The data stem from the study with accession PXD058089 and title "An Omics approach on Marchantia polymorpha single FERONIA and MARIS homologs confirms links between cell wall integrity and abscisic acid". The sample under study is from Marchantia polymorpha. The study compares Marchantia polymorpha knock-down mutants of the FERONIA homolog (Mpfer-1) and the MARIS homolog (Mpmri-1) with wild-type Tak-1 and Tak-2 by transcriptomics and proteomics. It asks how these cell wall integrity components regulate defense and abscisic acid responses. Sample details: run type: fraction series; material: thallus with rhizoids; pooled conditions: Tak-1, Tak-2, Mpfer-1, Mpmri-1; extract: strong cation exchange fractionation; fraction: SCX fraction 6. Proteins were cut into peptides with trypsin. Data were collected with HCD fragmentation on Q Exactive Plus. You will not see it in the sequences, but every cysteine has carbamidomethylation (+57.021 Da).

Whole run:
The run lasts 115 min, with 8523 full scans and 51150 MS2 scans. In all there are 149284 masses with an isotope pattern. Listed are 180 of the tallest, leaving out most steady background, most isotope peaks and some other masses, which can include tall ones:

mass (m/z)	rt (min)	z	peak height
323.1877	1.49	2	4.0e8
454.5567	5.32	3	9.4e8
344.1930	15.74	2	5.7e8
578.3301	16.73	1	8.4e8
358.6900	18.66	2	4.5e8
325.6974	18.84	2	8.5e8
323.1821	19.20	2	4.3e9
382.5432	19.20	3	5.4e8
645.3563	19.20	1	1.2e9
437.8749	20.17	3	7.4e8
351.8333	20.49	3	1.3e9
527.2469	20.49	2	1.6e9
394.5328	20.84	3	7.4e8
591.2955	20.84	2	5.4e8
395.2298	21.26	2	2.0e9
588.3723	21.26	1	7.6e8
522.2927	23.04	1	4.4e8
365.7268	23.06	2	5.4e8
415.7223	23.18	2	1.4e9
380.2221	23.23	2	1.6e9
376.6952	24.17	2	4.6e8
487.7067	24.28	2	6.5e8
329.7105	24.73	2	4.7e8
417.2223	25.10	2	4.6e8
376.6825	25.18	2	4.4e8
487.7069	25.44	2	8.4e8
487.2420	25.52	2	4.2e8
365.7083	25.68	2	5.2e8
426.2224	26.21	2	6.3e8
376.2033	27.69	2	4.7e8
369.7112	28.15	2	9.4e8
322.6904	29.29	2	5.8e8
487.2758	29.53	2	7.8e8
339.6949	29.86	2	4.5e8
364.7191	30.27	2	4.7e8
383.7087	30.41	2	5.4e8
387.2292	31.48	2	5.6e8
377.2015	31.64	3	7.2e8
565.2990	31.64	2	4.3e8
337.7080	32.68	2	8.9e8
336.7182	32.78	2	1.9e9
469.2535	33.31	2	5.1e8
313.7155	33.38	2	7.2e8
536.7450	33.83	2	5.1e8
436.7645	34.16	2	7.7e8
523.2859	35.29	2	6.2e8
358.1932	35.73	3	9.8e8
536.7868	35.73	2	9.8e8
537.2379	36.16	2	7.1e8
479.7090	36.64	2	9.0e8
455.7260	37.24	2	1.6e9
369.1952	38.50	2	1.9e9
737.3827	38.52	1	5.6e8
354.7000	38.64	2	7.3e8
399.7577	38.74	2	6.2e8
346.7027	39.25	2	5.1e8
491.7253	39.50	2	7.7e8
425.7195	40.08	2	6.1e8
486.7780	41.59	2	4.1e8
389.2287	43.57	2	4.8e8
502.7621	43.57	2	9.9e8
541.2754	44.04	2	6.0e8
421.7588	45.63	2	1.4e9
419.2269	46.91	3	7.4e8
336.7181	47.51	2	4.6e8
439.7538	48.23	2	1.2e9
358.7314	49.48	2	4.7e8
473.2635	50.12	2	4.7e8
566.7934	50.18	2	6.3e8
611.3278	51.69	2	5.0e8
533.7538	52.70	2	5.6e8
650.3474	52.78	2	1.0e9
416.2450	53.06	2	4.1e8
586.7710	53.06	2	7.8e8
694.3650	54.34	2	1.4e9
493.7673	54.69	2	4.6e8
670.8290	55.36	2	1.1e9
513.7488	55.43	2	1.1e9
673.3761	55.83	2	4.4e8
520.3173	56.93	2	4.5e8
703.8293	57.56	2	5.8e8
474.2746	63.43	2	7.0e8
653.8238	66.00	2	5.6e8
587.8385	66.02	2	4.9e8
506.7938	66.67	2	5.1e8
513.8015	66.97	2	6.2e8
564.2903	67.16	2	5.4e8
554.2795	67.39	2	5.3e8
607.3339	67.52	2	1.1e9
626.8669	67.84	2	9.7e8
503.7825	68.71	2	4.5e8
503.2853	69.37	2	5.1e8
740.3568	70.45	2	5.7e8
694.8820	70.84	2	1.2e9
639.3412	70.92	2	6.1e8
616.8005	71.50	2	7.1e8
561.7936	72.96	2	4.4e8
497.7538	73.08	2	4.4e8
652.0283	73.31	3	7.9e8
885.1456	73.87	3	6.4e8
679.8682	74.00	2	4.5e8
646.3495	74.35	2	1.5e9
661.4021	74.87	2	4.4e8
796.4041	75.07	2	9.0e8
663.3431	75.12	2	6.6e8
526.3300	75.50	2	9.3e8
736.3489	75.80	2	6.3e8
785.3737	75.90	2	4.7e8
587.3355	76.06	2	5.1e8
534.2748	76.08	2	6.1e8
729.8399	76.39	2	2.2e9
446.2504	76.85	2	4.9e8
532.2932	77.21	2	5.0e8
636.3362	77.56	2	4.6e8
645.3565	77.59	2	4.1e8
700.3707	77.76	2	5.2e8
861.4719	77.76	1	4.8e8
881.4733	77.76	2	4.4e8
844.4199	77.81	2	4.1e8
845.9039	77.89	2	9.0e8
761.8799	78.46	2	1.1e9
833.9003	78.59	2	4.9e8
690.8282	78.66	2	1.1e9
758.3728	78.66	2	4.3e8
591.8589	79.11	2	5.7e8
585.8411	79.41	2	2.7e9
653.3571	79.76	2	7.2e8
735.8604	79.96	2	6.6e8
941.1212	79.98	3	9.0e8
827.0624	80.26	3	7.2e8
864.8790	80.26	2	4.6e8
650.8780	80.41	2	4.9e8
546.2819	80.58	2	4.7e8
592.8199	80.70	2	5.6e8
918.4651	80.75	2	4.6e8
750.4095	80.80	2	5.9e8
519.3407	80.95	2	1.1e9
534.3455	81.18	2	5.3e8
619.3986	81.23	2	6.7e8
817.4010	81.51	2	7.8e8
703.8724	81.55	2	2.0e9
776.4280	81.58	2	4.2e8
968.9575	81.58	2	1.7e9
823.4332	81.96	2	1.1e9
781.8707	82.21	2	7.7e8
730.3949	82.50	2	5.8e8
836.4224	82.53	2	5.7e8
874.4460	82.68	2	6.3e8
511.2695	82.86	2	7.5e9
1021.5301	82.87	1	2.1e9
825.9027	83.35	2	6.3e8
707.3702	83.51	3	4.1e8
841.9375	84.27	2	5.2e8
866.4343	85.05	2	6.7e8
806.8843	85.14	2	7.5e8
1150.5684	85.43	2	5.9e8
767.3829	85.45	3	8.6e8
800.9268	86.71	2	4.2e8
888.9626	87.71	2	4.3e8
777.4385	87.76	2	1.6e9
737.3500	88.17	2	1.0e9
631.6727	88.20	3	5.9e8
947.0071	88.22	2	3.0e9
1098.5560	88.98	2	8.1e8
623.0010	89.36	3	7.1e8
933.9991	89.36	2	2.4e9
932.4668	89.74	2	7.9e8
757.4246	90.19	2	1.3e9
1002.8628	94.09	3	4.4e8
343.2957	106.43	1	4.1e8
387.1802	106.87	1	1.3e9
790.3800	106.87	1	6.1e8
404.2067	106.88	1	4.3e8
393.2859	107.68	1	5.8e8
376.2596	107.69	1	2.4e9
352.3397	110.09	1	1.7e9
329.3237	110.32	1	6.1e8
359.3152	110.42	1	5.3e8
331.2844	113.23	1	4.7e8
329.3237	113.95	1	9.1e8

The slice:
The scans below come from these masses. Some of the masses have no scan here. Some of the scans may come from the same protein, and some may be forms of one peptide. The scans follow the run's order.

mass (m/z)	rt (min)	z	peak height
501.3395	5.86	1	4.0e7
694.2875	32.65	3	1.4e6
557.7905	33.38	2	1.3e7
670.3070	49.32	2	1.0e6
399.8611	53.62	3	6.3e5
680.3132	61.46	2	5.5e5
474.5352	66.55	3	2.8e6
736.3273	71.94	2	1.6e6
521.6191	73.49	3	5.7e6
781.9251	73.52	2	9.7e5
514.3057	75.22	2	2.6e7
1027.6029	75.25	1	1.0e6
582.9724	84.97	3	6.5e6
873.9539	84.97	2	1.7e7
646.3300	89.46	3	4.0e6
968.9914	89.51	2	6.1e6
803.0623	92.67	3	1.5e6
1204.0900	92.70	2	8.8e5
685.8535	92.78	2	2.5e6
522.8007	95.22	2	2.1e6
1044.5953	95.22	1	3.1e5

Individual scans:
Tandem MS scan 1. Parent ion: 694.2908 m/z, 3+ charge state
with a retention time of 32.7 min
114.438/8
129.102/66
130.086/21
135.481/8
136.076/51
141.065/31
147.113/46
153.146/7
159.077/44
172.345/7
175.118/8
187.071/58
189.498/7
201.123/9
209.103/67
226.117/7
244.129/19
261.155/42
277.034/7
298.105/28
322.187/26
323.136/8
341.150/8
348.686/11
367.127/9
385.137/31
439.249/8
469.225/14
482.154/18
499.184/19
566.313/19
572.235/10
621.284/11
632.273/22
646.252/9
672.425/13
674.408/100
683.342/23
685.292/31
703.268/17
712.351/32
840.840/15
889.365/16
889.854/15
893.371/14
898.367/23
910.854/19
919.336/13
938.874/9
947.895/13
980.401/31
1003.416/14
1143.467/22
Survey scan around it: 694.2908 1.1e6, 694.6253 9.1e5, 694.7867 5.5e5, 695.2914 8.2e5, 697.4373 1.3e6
Proposed sequence: GEVDDKYMYSCDNKDNK (high, 98%)
Protein: rhamnogalacturonan endolyase (AXG93_731s1150, A0A176VQJ8)
Labelled peaks: 147.11 -> y1, 261.16 -> y2, 893.37 -> y7, 980.40 -> y8, 1143.47 -> y9, 572.24 -> y9^2+, 840.84 -> y13^2+, 898.37 -> y14^2+, 947.90 -> y15^2+, 187.07 -> b2, 910.85 -> b15^2+, 129.10 -> y1-H2O, 130.09 -> y1-NH3, 244.13 -> y2-NH3, 889.37 -> y14-H2O^2+, 889.85 -> y14-NH3^2+, 938.87 -> y15-H2O^2+, 1003.42 -> y16-H2O^2+, 159.08 -> a2, 136.08 -> imm. Y

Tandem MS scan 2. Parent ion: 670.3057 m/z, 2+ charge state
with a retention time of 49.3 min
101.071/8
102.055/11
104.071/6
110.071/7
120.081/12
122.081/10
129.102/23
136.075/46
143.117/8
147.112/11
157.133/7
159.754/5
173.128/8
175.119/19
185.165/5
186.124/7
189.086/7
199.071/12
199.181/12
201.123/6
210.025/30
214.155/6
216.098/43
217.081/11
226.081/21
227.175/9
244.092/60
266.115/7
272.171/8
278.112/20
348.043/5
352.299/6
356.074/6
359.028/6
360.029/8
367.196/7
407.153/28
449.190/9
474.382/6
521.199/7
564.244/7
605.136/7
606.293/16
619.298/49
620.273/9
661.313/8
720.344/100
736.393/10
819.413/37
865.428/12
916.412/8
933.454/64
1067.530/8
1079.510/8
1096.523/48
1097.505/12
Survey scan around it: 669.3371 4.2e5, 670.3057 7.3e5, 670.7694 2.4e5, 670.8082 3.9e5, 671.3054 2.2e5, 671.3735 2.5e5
Proposed sequence: NEYNVTGLCNR (high, 99%)
Protein: Protein MAK16 homolog (AXG93_2899s1170, A0A176VB18)
Labelled peaks: 175.12 -> y1, 449.19 -> y3, 619.30 -> y5, 720.34 -> y6, 819.41 -> y7, 933.45 -> y8, 1096.52 -> y9, 244.09 -> b2, 407.15 -> b3, 521.20 -> b4, 620.27 -> b5, 226.08 -> b2-H2O, 216.10 -> a2, 173.13 -> internal VT-CO, 201.12 -> internal VT, 278.11 -> internal YN, 102.06 -> imm. E, 136.08 -> imm. Y

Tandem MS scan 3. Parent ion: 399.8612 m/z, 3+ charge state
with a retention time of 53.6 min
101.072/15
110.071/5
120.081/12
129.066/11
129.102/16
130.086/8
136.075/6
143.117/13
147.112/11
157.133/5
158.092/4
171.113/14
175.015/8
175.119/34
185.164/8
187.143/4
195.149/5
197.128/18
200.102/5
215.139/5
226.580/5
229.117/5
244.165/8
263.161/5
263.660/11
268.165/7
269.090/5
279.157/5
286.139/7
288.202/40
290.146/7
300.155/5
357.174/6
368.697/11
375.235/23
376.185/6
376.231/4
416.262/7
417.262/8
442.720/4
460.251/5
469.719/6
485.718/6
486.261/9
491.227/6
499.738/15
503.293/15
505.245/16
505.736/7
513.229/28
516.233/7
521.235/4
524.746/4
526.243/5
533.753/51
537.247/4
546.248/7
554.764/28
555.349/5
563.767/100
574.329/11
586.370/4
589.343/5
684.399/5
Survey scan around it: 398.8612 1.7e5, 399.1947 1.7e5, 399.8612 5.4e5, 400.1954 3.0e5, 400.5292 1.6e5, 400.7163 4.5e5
Proposed sequence: not identified

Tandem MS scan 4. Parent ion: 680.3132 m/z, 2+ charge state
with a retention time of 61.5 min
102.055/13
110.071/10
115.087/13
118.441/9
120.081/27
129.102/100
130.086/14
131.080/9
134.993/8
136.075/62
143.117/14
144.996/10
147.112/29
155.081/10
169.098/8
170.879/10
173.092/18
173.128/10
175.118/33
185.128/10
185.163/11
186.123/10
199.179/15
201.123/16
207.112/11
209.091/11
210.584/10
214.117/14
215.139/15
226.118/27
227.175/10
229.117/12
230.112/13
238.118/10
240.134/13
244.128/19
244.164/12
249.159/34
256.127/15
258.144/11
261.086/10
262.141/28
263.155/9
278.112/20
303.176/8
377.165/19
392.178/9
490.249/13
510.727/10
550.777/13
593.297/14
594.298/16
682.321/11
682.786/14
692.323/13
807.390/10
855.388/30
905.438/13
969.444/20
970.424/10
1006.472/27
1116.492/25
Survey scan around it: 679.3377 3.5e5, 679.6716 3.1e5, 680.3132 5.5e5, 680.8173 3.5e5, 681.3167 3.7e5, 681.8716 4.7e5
Proposed sequence: DKFNYMALDDK (high, 99%)
Protein: rhamnogalacturonan endolyase (AXG93_731s1150, A0A176VQJ8)
Labelled peaks: 147.11 -> y1, 262.14 -> y2, 377.17 -> y3, 490.25 -> y4, 692.32 -> y6, 855.39 -> y7, 1116.49 -> y9, 244.13 -> b2, 129.10 -> y1-H2O, 130.09 -> y1-NH3, 226.12 -> b2-H2O, 120.08 -> imm. F, 136.08 -> imm. Y

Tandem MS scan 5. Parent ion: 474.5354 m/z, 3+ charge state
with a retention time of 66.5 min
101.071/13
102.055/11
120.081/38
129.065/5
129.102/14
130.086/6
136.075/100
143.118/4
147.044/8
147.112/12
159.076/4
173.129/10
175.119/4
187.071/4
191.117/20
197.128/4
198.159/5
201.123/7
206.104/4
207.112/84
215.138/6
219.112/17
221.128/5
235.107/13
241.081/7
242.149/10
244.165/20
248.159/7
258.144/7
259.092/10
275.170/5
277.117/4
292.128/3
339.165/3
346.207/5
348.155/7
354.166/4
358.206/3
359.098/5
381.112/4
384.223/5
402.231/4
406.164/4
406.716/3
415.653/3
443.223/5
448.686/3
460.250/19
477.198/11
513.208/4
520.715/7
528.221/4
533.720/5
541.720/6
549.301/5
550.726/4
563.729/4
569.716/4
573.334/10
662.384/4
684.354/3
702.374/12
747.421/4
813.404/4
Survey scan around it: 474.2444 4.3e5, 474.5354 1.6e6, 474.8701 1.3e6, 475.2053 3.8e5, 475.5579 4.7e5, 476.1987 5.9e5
Proposed sequence: unassigned
Part of the spectrum fits: AFEELQEINAQK (3+), giving 147.11 -> y1, 219.11 -> b2, 275.17 -> y2, 346.21 -> y3, 348.16 -> b3, 460.25 -> y4, 477.20 -> b4, 573.33 -> y5, 702.37 -> y6

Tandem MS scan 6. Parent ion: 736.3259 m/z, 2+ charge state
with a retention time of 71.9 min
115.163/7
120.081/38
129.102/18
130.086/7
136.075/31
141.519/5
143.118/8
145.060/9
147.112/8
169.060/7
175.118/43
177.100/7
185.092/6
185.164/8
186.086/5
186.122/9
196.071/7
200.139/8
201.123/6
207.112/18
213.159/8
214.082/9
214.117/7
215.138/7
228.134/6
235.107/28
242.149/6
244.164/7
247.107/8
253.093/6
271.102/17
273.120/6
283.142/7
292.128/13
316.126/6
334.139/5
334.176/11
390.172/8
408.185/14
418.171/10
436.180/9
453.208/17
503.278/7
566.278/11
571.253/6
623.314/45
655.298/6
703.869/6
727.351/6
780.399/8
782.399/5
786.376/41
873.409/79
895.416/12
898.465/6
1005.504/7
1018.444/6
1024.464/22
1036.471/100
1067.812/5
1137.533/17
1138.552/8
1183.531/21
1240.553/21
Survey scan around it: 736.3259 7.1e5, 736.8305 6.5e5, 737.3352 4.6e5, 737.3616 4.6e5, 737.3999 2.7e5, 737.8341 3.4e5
Proposed sequence: GSSGFYSYGIYDR (high, 99%)
Protein: rhamnogalacturonan endolyase (AXG93_731s1150, A0A176VQJ8)
Labelled peaks: 175.12 -> y1, 453.21 -> y3, 623.31 -> y5, 786.38 -> y6, 873.41 -> y7, 1036.47 -> y8, 1183.53 -> y9, 1240.55 -> y10, 145.06 -> b2, 436.18 -> b5, 273.12 -> y2-NH3, 655.30 -> y11-H2O^2+, 214.08 -> b3-H2O, 271.10 -> b4-H2O, 418.17 -> b5-H2O, 408.19 -> a5, 292.13 -> internal SGF, 334.18 -> internal YGI, 120.08 -> imm. F, 136.08 -> imm. Y

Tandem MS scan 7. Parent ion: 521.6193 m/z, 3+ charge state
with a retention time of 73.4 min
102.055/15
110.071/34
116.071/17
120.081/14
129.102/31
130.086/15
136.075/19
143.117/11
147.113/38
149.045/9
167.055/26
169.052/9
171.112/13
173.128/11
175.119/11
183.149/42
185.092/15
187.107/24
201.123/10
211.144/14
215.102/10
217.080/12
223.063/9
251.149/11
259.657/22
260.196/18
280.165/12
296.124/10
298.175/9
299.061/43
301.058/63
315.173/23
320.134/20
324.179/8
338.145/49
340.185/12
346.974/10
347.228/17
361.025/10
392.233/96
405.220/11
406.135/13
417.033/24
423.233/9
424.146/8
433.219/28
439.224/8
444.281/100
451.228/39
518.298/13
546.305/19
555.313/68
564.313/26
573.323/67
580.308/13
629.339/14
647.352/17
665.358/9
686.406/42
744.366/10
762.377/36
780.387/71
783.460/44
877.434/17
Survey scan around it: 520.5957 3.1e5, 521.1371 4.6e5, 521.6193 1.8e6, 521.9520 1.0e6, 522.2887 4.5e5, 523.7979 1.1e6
Proposed sequence: EAHLLTDPIEPSLK (high, 99%)
Protein: rhamnogalacturonan endolyase (AXG93_731s1150, A0A176VQJ8)
Labelled peaks: 147.11 -> y1, 260.20 -> y2, 347.23 -> y3, 444.28 -> y4, 573.32 -> y5, 686.41 -> y6, 783.46 -> y7, 392.23 -> y7^2+, 338.15 -> b3, 451.23 -> b4, 564.31 -> b5, 665.36 -> b6, 780.39 -> b7, 877.43 -> b8, 439.22 -> b8^2+, 129.10 -> y1-H2O, 130.09 -> y1-NH3, 555.31 -> y5-H2O, 320.13 -> b3-H2O, 433.22 -> b4-H2O, 546.31 -> b5-H2O, 647.35 -> b6-H2O, 324.18 -> b6-H2O^2+, 762.38 -> b7-H2O, 102.06 -> a1, 423.23 -> a4, 173.13 -> internal SL-CO, 183.15 -> internal PI-CO, 185.09 -> internal PS, 201.12 -> internal SL, 211.14 -> internal PI, 217.08 -> internal TD, 251.15 -> internal HL, 280.17 -> internal PSL-H2O, 298.18 -> internal PSL, 340.19 -> internal PIE, 110.07 -> imm. H

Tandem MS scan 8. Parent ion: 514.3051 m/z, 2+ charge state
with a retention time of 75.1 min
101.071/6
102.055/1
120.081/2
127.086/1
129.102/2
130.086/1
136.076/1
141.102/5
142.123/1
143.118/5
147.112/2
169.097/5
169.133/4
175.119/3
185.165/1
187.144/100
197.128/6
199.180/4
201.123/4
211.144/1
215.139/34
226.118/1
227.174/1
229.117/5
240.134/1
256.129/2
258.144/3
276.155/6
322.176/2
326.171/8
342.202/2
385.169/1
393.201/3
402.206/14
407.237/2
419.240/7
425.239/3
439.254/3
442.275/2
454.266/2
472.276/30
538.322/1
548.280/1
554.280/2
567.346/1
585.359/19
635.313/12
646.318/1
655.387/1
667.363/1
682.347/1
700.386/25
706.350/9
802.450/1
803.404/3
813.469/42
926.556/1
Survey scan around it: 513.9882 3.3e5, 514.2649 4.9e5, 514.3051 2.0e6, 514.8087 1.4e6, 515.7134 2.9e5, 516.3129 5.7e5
Proposed sequence: TLIDLPVEK (high, 99%)
Protein: Chalcone-flavonone isomerase family protein (AXG93_815s1250, A0A176W1H7)
Labelled peaks: 147.11 -> y1, 276.16 -> y2, 472.28 -> y4, 585.36 -> y5, 700.39 -> y6, 813.47 -> y7, 407.24 -> y7^2+, 926.56 -> y8, 215.14 -> b2, 129.10 -> y1-H2O, 130.09 -> y1-NH3, 258.14 -> y2-H2O, 454.27 -> y4-H2O, 567.35 -> y5-H2O, 197.13 -> b2-H2O, 425.24 -> b4-H2O, 538.32 -> b5-H2O, 187.14 -> a2, 199.18 -> internal LI-CO, 201.12 -> internal ID-CO, 211.14 -> internal LP, 227.17 -> internal LI, 229.12 -> internal ID, 326.17 -> internal DLP, 342.20 -> internal LID, 439.25 -> internal IDLP, 102.06 -> imm. E

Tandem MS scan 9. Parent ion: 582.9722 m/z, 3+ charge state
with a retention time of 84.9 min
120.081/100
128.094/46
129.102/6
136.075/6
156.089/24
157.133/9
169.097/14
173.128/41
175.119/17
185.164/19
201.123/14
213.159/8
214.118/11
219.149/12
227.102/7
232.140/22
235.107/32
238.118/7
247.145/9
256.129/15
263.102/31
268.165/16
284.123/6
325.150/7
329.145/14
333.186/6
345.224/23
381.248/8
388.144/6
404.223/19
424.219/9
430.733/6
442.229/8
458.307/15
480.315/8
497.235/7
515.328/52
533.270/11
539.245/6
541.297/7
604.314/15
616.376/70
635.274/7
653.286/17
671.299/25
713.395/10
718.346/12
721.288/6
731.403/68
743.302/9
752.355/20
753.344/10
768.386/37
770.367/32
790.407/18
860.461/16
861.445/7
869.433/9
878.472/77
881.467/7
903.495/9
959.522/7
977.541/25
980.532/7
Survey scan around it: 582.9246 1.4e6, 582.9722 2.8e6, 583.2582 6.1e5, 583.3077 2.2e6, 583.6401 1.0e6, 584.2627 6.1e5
Proposed sequence: VNDPASSVVFDTGLIGR (high, 99%)
Protein: rhamnogalacturonan endolyase (AXG93_731s1150, A0A176VQJ8)
Labelled peaks: 175.12 -> y1, 232.14 -> y2, 345.22 -> y3, 458.31 -> y4, 515.33 -> y5, 616.38 -> y6, 731.40 -> y7, 878.47 -> y8, 977.54 -> y9, 214.12 -> b2, 329.15 -> b3, 497.24 -> b5, 671.30 -> b7, 770.37 -> b8, 869.43 -> b9, 713.40 -> y7-H2O, 860.46 -> y8-H2O, 861.45 -> y8-NH3, 430.73 -> y8-H2O^2+, 959.52 -> y9-H2O, 653.29 -> b7-H2O, 752.36 -> b8-H2O, 753.34 -> b8-NH3, 169.10 -> internal PA, 219.15 -> internal VF-CO, 235.11 -> internal FD-CO, 238.12 -> internal PAS-H2O, 247.15 -> internal VF, 256.13 -> internal PAS, 263.10 -> internal FD, 284.12 -> internal DPA, 442.23 -> internal PASSV, 541.30 -> internal PASSVV, 120.08 -> imm. F

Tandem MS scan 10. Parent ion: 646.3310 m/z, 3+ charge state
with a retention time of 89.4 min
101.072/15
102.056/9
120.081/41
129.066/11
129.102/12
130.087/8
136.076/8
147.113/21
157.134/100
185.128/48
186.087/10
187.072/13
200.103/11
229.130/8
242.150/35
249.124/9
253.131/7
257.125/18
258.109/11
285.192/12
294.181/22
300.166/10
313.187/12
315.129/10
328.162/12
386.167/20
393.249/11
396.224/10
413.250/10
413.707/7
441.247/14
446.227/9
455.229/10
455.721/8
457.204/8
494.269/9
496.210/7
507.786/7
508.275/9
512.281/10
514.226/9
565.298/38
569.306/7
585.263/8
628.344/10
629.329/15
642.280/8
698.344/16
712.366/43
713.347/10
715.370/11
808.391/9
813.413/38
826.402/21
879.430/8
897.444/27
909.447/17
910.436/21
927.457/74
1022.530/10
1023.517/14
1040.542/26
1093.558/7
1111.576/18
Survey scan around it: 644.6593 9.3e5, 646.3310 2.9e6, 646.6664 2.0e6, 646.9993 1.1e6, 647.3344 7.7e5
Proposed sequence: ALGAGAAGEQALNTFGDVFK (high, 99%)
Protein: Chalcone-flavonone isomerase family protein (AXG93_815s1250, A0A176W1H7)
Labelled peaks: 147.11 -> y1, 294.18 -> y2, 393.25 -> y3, 508.28 -> y4, 565.30 -> y5, 712.37 -> y6, 813.41 -> y7, 927.46 -> y8, 1040.54 -> y9, 1111.58 -> y10, 713.35 -> y13^2+, 185.13 -> b2, 242.15 -> b3, 313.19 -> b4, 441.25 -> b6, 512.28 -> b7, 569.31 -> b8, 698.34 -> b9, 826.40 -> b10, 897.44 -> b11, 129.10 -> y1-H2O, 130.09 -> y1-NH3, 909.45 -> y8-H2O, 910.44 -> y8-NH3, 455.23 -> y8-H2O^2+, 455.72 -> y8-NH3^2+, 1022.53 -> y9-H2O, 1023.52 -> y9-NH3, 1093.56 -> y10-H2O, 494.27 -> b7-H2O, 808.39 -> b10-H2O, 879.43 -> b11-H2O, 157.13 -> a2, 285.19 -> a4, 413.25 -> a6, 129.07 -> internal GA, 186.09 -> internal GAG, 187.07 -> internal GE, 200.10 -> internal QA, 249.12 -> internal TF, 257.13 -> internal GAGA, 258.11 -> internal EQ, 315.13 -> internal GEQ, 386.17 -> internal AGEQ, 101.07 -> imm. Q, 102.06 -> imm. E, 120.08 -> imm. F

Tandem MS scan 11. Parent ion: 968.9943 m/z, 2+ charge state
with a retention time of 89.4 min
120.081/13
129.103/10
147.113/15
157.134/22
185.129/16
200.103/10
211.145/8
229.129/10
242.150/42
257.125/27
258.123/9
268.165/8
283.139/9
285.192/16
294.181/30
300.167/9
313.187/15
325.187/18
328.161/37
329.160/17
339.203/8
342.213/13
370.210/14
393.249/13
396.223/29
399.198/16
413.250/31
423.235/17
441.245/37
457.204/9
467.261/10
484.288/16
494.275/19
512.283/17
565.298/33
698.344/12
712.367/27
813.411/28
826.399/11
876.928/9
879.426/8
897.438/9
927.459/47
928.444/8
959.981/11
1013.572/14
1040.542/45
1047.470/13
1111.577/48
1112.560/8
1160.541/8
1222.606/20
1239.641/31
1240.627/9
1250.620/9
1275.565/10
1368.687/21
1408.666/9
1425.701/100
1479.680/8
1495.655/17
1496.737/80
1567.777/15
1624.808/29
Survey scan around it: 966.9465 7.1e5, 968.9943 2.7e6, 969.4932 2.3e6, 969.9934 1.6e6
The same neutral mass as scan 10, in a different charge state and at about the same time. Shared peaks include that scan's y2, y3, y5, y6, y7, y8, y9 and y10.
Proposed sequence: ALGAGAAGEQALNTFGDVFK (high, 99%)
Protein: Chalcone-flavonone isomerase family protein (AXG93_815s1250, A0A176W1H7)
Labelled peaks: 147.11 -> y1, 294.18 -> y2, 393.25 -> y3, 565.30 -> y5, 712.37 -> y6, 813.41 -> y7, 927.46 -> y8, 1040.54 -> y9, 1111.58 -> y10, 1239.64 -> y11, 1368.69 -> y12, 1425.70 -> y13, 1496.74 -> y14, 1567.78 -> y15, 1624.81 -> y16, 876.93 -> y18^2+, 185.13 -> b2, 242.15 -> b3, 313.19 -> b4, 370.21 -> b5, 441.25 -> b6, 512.28 -> b7, 698.34 -> b9, 826.40 -> b10, 897.44 -> b11, 129.10 -> y1-H2O, 1222.61 -> y11-NH3, 1408.67 -> y13-NH3, 423.24 -> b6-H2O, 494.28 -> b7-H2O, 879.43 -> b11-H2O, 157.13 -> a2, 285.19 -> a4, 342.21 -> a5, 413.25 -> a6, 484.29 -> a7, 959.98 -> prec-H2O^2+, 200.10 -> internal QA, 257.13 -> internal GAGA, 120.08 -> imm. F

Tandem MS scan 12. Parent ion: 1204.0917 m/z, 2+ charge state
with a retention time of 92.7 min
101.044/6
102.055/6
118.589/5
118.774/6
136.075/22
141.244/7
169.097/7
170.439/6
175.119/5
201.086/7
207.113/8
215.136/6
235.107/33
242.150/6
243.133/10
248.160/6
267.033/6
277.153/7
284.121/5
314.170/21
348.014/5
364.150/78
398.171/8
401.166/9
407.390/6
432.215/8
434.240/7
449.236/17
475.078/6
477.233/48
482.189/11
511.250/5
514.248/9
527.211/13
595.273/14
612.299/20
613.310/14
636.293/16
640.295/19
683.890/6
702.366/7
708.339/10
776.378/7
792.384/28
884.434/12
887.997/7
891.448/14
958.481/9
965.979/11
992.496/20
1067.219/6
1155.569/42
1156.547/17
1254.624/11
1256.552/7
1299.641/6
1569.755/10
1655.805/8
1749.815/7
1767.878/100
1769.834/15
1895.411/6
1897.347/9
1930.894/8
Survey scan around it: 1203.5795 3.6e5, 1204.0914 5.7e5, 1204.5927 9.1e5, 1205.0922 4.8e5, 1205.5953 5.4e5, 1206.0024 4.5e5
Proposed sequence: YAELYPTSDLVYTVGVSDWTK (high, 99%)
Protein: rhamnogalacturonan endolyase (AXG93_731s1150, A0A176VQJ8)
Labelled peaks: 248.16 -> y2, 434.24 -> y3, 636.29 -> y5, 792.38 -> y7, 891.45 -> y8, 992.50 -> y9, 1155.57 -> y10, 1254.62 -> y11, 1569.76 -> y14, 1767.88 -> y16, 884.43 -> y16^2+, 965.98 -> y17^2+, 235.11 -> b2, 364.15 -> b3, 477.23 -> b4, 640.30 -> b5, 776.38 -> y14-H2O^2+, 207.11 -> a2, 449.24 -> a4, 612.30 -> a5, 201.09 -> internal AE, 243.13 -> internal EL, 277.15 -> internal LY, 314.17 -> internal AEL, 401.17 -> internal PTSD, 514.25 -> internal PTSDL, 102.06 -> imm. E, 136.08 -> imm. Y

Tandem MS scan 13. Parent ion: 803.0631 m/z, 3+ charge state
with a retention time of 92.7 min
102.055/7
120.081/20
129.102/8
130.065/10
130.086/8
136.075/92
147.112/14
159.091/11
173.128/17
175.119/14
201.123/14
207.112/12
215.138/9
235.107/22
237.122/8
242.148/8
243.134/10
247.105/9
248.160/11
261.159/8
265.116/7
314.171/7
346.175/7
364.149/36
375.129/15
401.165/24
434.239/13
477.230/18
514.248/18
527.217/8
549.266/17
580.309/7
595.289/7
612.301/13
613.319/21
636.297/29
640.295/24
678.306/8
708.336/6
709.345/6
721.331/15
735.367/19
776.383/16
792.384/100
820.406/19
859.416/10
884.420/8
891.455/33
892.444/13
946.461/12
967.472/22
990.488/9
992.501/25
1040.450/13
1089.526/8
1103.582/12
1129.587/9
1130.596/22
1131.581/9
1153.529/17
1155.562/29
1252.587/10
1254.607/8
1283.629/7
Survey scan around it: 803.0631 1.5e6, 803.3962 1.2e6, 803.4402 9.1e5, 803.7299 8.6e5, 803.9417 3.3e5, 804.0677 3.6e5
The same neutral mass as scan 12, in a different charge state and at about the same time. Recurring here: that scan's b5, y2, y3, y5, y7, y8, y9 and y10.
Proposed sequence: YAELYPTSDLVYTVGVSDWTK (high, 99%)
Protein: rhamnogalacturonan endolyase (AXG93_731s1150, A0A176VQJ8)
Labelled peaks: 147.11 -> y1, 248.16 -> y2, 434.24 -> y3, 549.27 -> y4, 636.30 -> y5, 735.37 -> y6, 792.38 -> y7, 891.46 -> y8, 992.50 -> y9, 1155.56 -> y10, 235.11 -> b2, 364.15 -> b3, 477.23 -> b4, 640.30 -> b5, 1040.45 -> b9, 1153.53 -> b10, 129.10 -> y1-H2O, 130.09 -> y1-NH3, 776.38 -> y14-H2O^2+, 207.11 -> a2, 612.30 -> a5, 173.13 -> internal TV-CO, 201.12 -> internal TV, 215.14 -> internal EL-CO, 237.12 -> internal YT-CO, 243.13 -> internal EL, 247.11 -> internal YT-H2O, 265.12 -> internal YT, 314.17 -> internal AEL, 401.17 -> internal PTSD, 514.25 -> internal PTSDL, 613.32 -> internal PTSDLV, 102.06 -> imm. E, 136.08 -> imm. Y, 159.09 -> imm. W

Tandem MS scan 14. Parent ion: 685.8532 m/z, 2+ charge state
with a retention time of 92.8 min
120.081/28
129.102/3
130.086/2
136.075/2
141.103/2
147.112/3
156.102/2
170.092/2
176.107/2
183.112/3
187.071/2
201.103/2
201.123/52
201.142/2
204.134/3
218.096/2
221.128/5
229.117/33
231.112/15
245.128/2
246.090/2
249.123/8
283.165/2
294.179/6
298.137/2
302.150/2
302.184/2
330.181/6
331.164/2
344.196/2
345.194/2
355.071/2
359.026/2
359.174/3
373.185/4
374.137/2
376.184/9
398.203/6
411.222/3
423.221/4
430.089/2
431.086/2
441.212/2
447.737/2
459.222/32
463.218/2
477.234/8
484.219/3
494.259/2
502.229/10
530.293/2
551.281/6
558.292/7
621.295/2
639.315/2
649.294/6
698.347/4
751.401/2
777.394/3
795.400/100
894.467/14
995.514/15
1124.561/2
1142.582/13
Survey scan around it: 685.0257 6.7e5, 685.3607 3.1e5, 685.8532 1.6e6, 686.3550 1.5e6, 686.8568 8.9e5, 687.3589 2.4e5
Proposed sequence: DIFTVPFGAEFK (high, 99%)
Protein: rhamnogalacturonan endolyase (AXG93_731s1150, A0A176VQJ8)
Labelled peaks: 147.11 -> y1, 294.18 -> y2, 423.22 -> y3, 494.26 -> y4, 551.28 -> y5, 698.35 -> y6, 795.40 -> y7, 398.20 -> y7^2+, 894.47 -> y8, 447.74 -> y8^2+, 995.51 -> y9, 1142.58 -> y10, 229.12 -> b2, 376.18 -> b3, 477.23 -> b4, 129.10 -> y1-H2O, 130.09 -> y1-NH3, 777.39 -> y7-H2O, 1124.56 -> y10-H2O, 459.22 -> b4-H2O, 558.29 -> b5-H2O, 201.12 -> a2, 221.13 -> internal FT-CO, 231.11 -> internal FT-H2O, 245.13 -> internal PF, 249.12 -> internal FT, 302.15 -> internal PFG, 344.20 -> internal VPF, 373.19 -> internal PFGA, 502.23 -> internal PFGAE, 649.29 -> internal PFGAEF, 120.08 -> imm. F

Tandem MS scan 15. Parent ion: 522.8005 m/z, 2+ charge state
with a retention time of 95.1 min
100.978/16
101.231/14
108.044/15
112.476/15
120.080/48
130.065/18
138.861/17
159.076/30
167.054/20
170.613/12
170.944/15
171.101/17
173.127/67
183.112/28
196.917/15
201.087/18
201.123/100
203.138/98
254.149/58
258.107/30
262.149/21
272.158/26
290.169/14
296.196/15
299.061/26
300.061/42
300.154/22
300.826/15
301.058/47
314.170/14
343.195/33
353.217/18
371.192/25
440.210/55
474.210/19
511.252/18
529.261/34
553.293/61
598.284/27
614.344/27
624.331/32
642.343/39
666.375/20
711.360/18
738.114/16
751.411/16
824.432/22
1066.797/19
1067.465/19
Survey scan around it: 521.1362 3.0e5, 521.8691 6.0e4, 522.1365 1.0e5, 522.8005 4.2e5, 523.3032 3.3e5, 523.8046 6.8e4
Proposed sequence: ASIAEGILSLA (high, 99%)
Protein: Chalcone-flavonone isomerase family protein (AXG93_815s1250, A0A176W1H7)
Labelled peaks: 203.14 -> y2, 290.17 -> y3, 159.08 -> b2, 272.16 -> b3, 343.20 -> b4, 529.26 -> b6, 642.34 -> b7, 254.15 -> b3-H2O, 511.25 -> b6-H2O, 624.33 -> b7-H2O, 614.34 -> a7, 258.11 -> internal AEG, 300.15 -> internal EGI, 314.17 -> internal IAE, 371.19 -> internal IAEG

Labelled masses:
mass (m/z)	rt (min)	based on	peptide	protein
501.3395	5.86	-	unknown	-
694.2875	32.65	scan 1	GEVDDKYMYSCDNKDNK	rhamnogalacturonan endolyase (A0A176VQJ8)
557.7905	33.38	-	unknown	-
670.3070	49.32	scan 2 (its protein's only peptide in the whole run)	NEYNVTGLCNR	Protein MAK16 homolog (A0A176VB18) (rests on one peptide)
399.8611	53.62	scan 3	unknown	-
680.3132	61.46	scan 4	DKFNYMALDDK	rhamnogalacturonan endolyase (A0A176VQJ8)
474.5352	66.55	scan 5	unknown	-
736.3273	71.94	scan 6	GSSGFYSYGIYDR	rhamnogalacturonan endolyase (A0A176VQJ8)
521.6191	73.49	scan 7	EAHLLTDPIEPSLK	rhamnogalacturonan endolyase (A0A176VQJ8)
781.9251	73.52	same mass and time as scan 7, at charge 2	EAHLLTDPIEPSLK	rhamnogalacturonan endolyase (A0A176VQJ8)
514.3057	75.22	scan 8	TLIDLPVEK	Chalcone-flavonone isomerase family protein (A0A176W1H7)
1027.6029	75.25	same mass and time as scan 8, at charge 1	TLIDLPVEK	Chalcone-flavonone isomerase family protein (A0A176W1H7)
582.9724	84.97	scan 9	VNDPASSVVFDTGLIGR	rhamnogalacturonan endolyase (A0A176VQJ8)
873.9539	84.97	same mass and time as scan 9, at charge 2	VNDPASSVVFDTGLIGR	rhamnogalacturonan endolyase (A0A176VQJ8)
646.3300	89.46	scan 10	ALGAGAAGEQALNTFGDVFK	Chalcone-flavonone isomerase family protein (A0A176W1H7)
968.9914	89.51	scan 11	ALGAGAAGEQALNTFGDVFK	Chalcone-flavonone isomerase family protein (A0A176W1H7)
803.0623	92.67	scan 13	YAELYPTSDLVYTVGVSDWTK	rhamnogalacturonan endolyase (A0A176VQJ8)
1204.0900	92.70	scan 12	YAELYPTSDLVYTVGVSDWTK	rhamnogalacturonan endolyase (A0A176VQJ8)
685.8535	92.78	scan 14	DIFTVPFGAEFK	rhamnogalacturonan endolyase (A0A176VQJ8)
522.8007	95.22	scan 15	ASIAEGILSLA	Chalcone-flavonone isomerase family protein (A0A176W1H7)
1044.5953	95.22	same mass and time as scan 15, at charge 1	ASIAEGILSLA	Chalcone-flavonone isomerase family protein (A0A176W1H7)

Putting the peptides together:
- Scans 1, 4, 6, 7, 9, 12, 13 and 14: 7 peptides of rhamnogalacturonan endolyase (AXG93_731s1150, A0A176VQJ8). These scans cover residues 70-81, 120-132, 153-163, 186-216, 486-506 and 562-578 of its 636 residues.
- Scans 8, 10, 11 and 15: 3 peptides of Chalcone-flavonone isomerase family protein (AXG93_815s1250, A0A176W1H7). These scans cover residues 172-180, 209-228 and 291-301 of its 301 residues.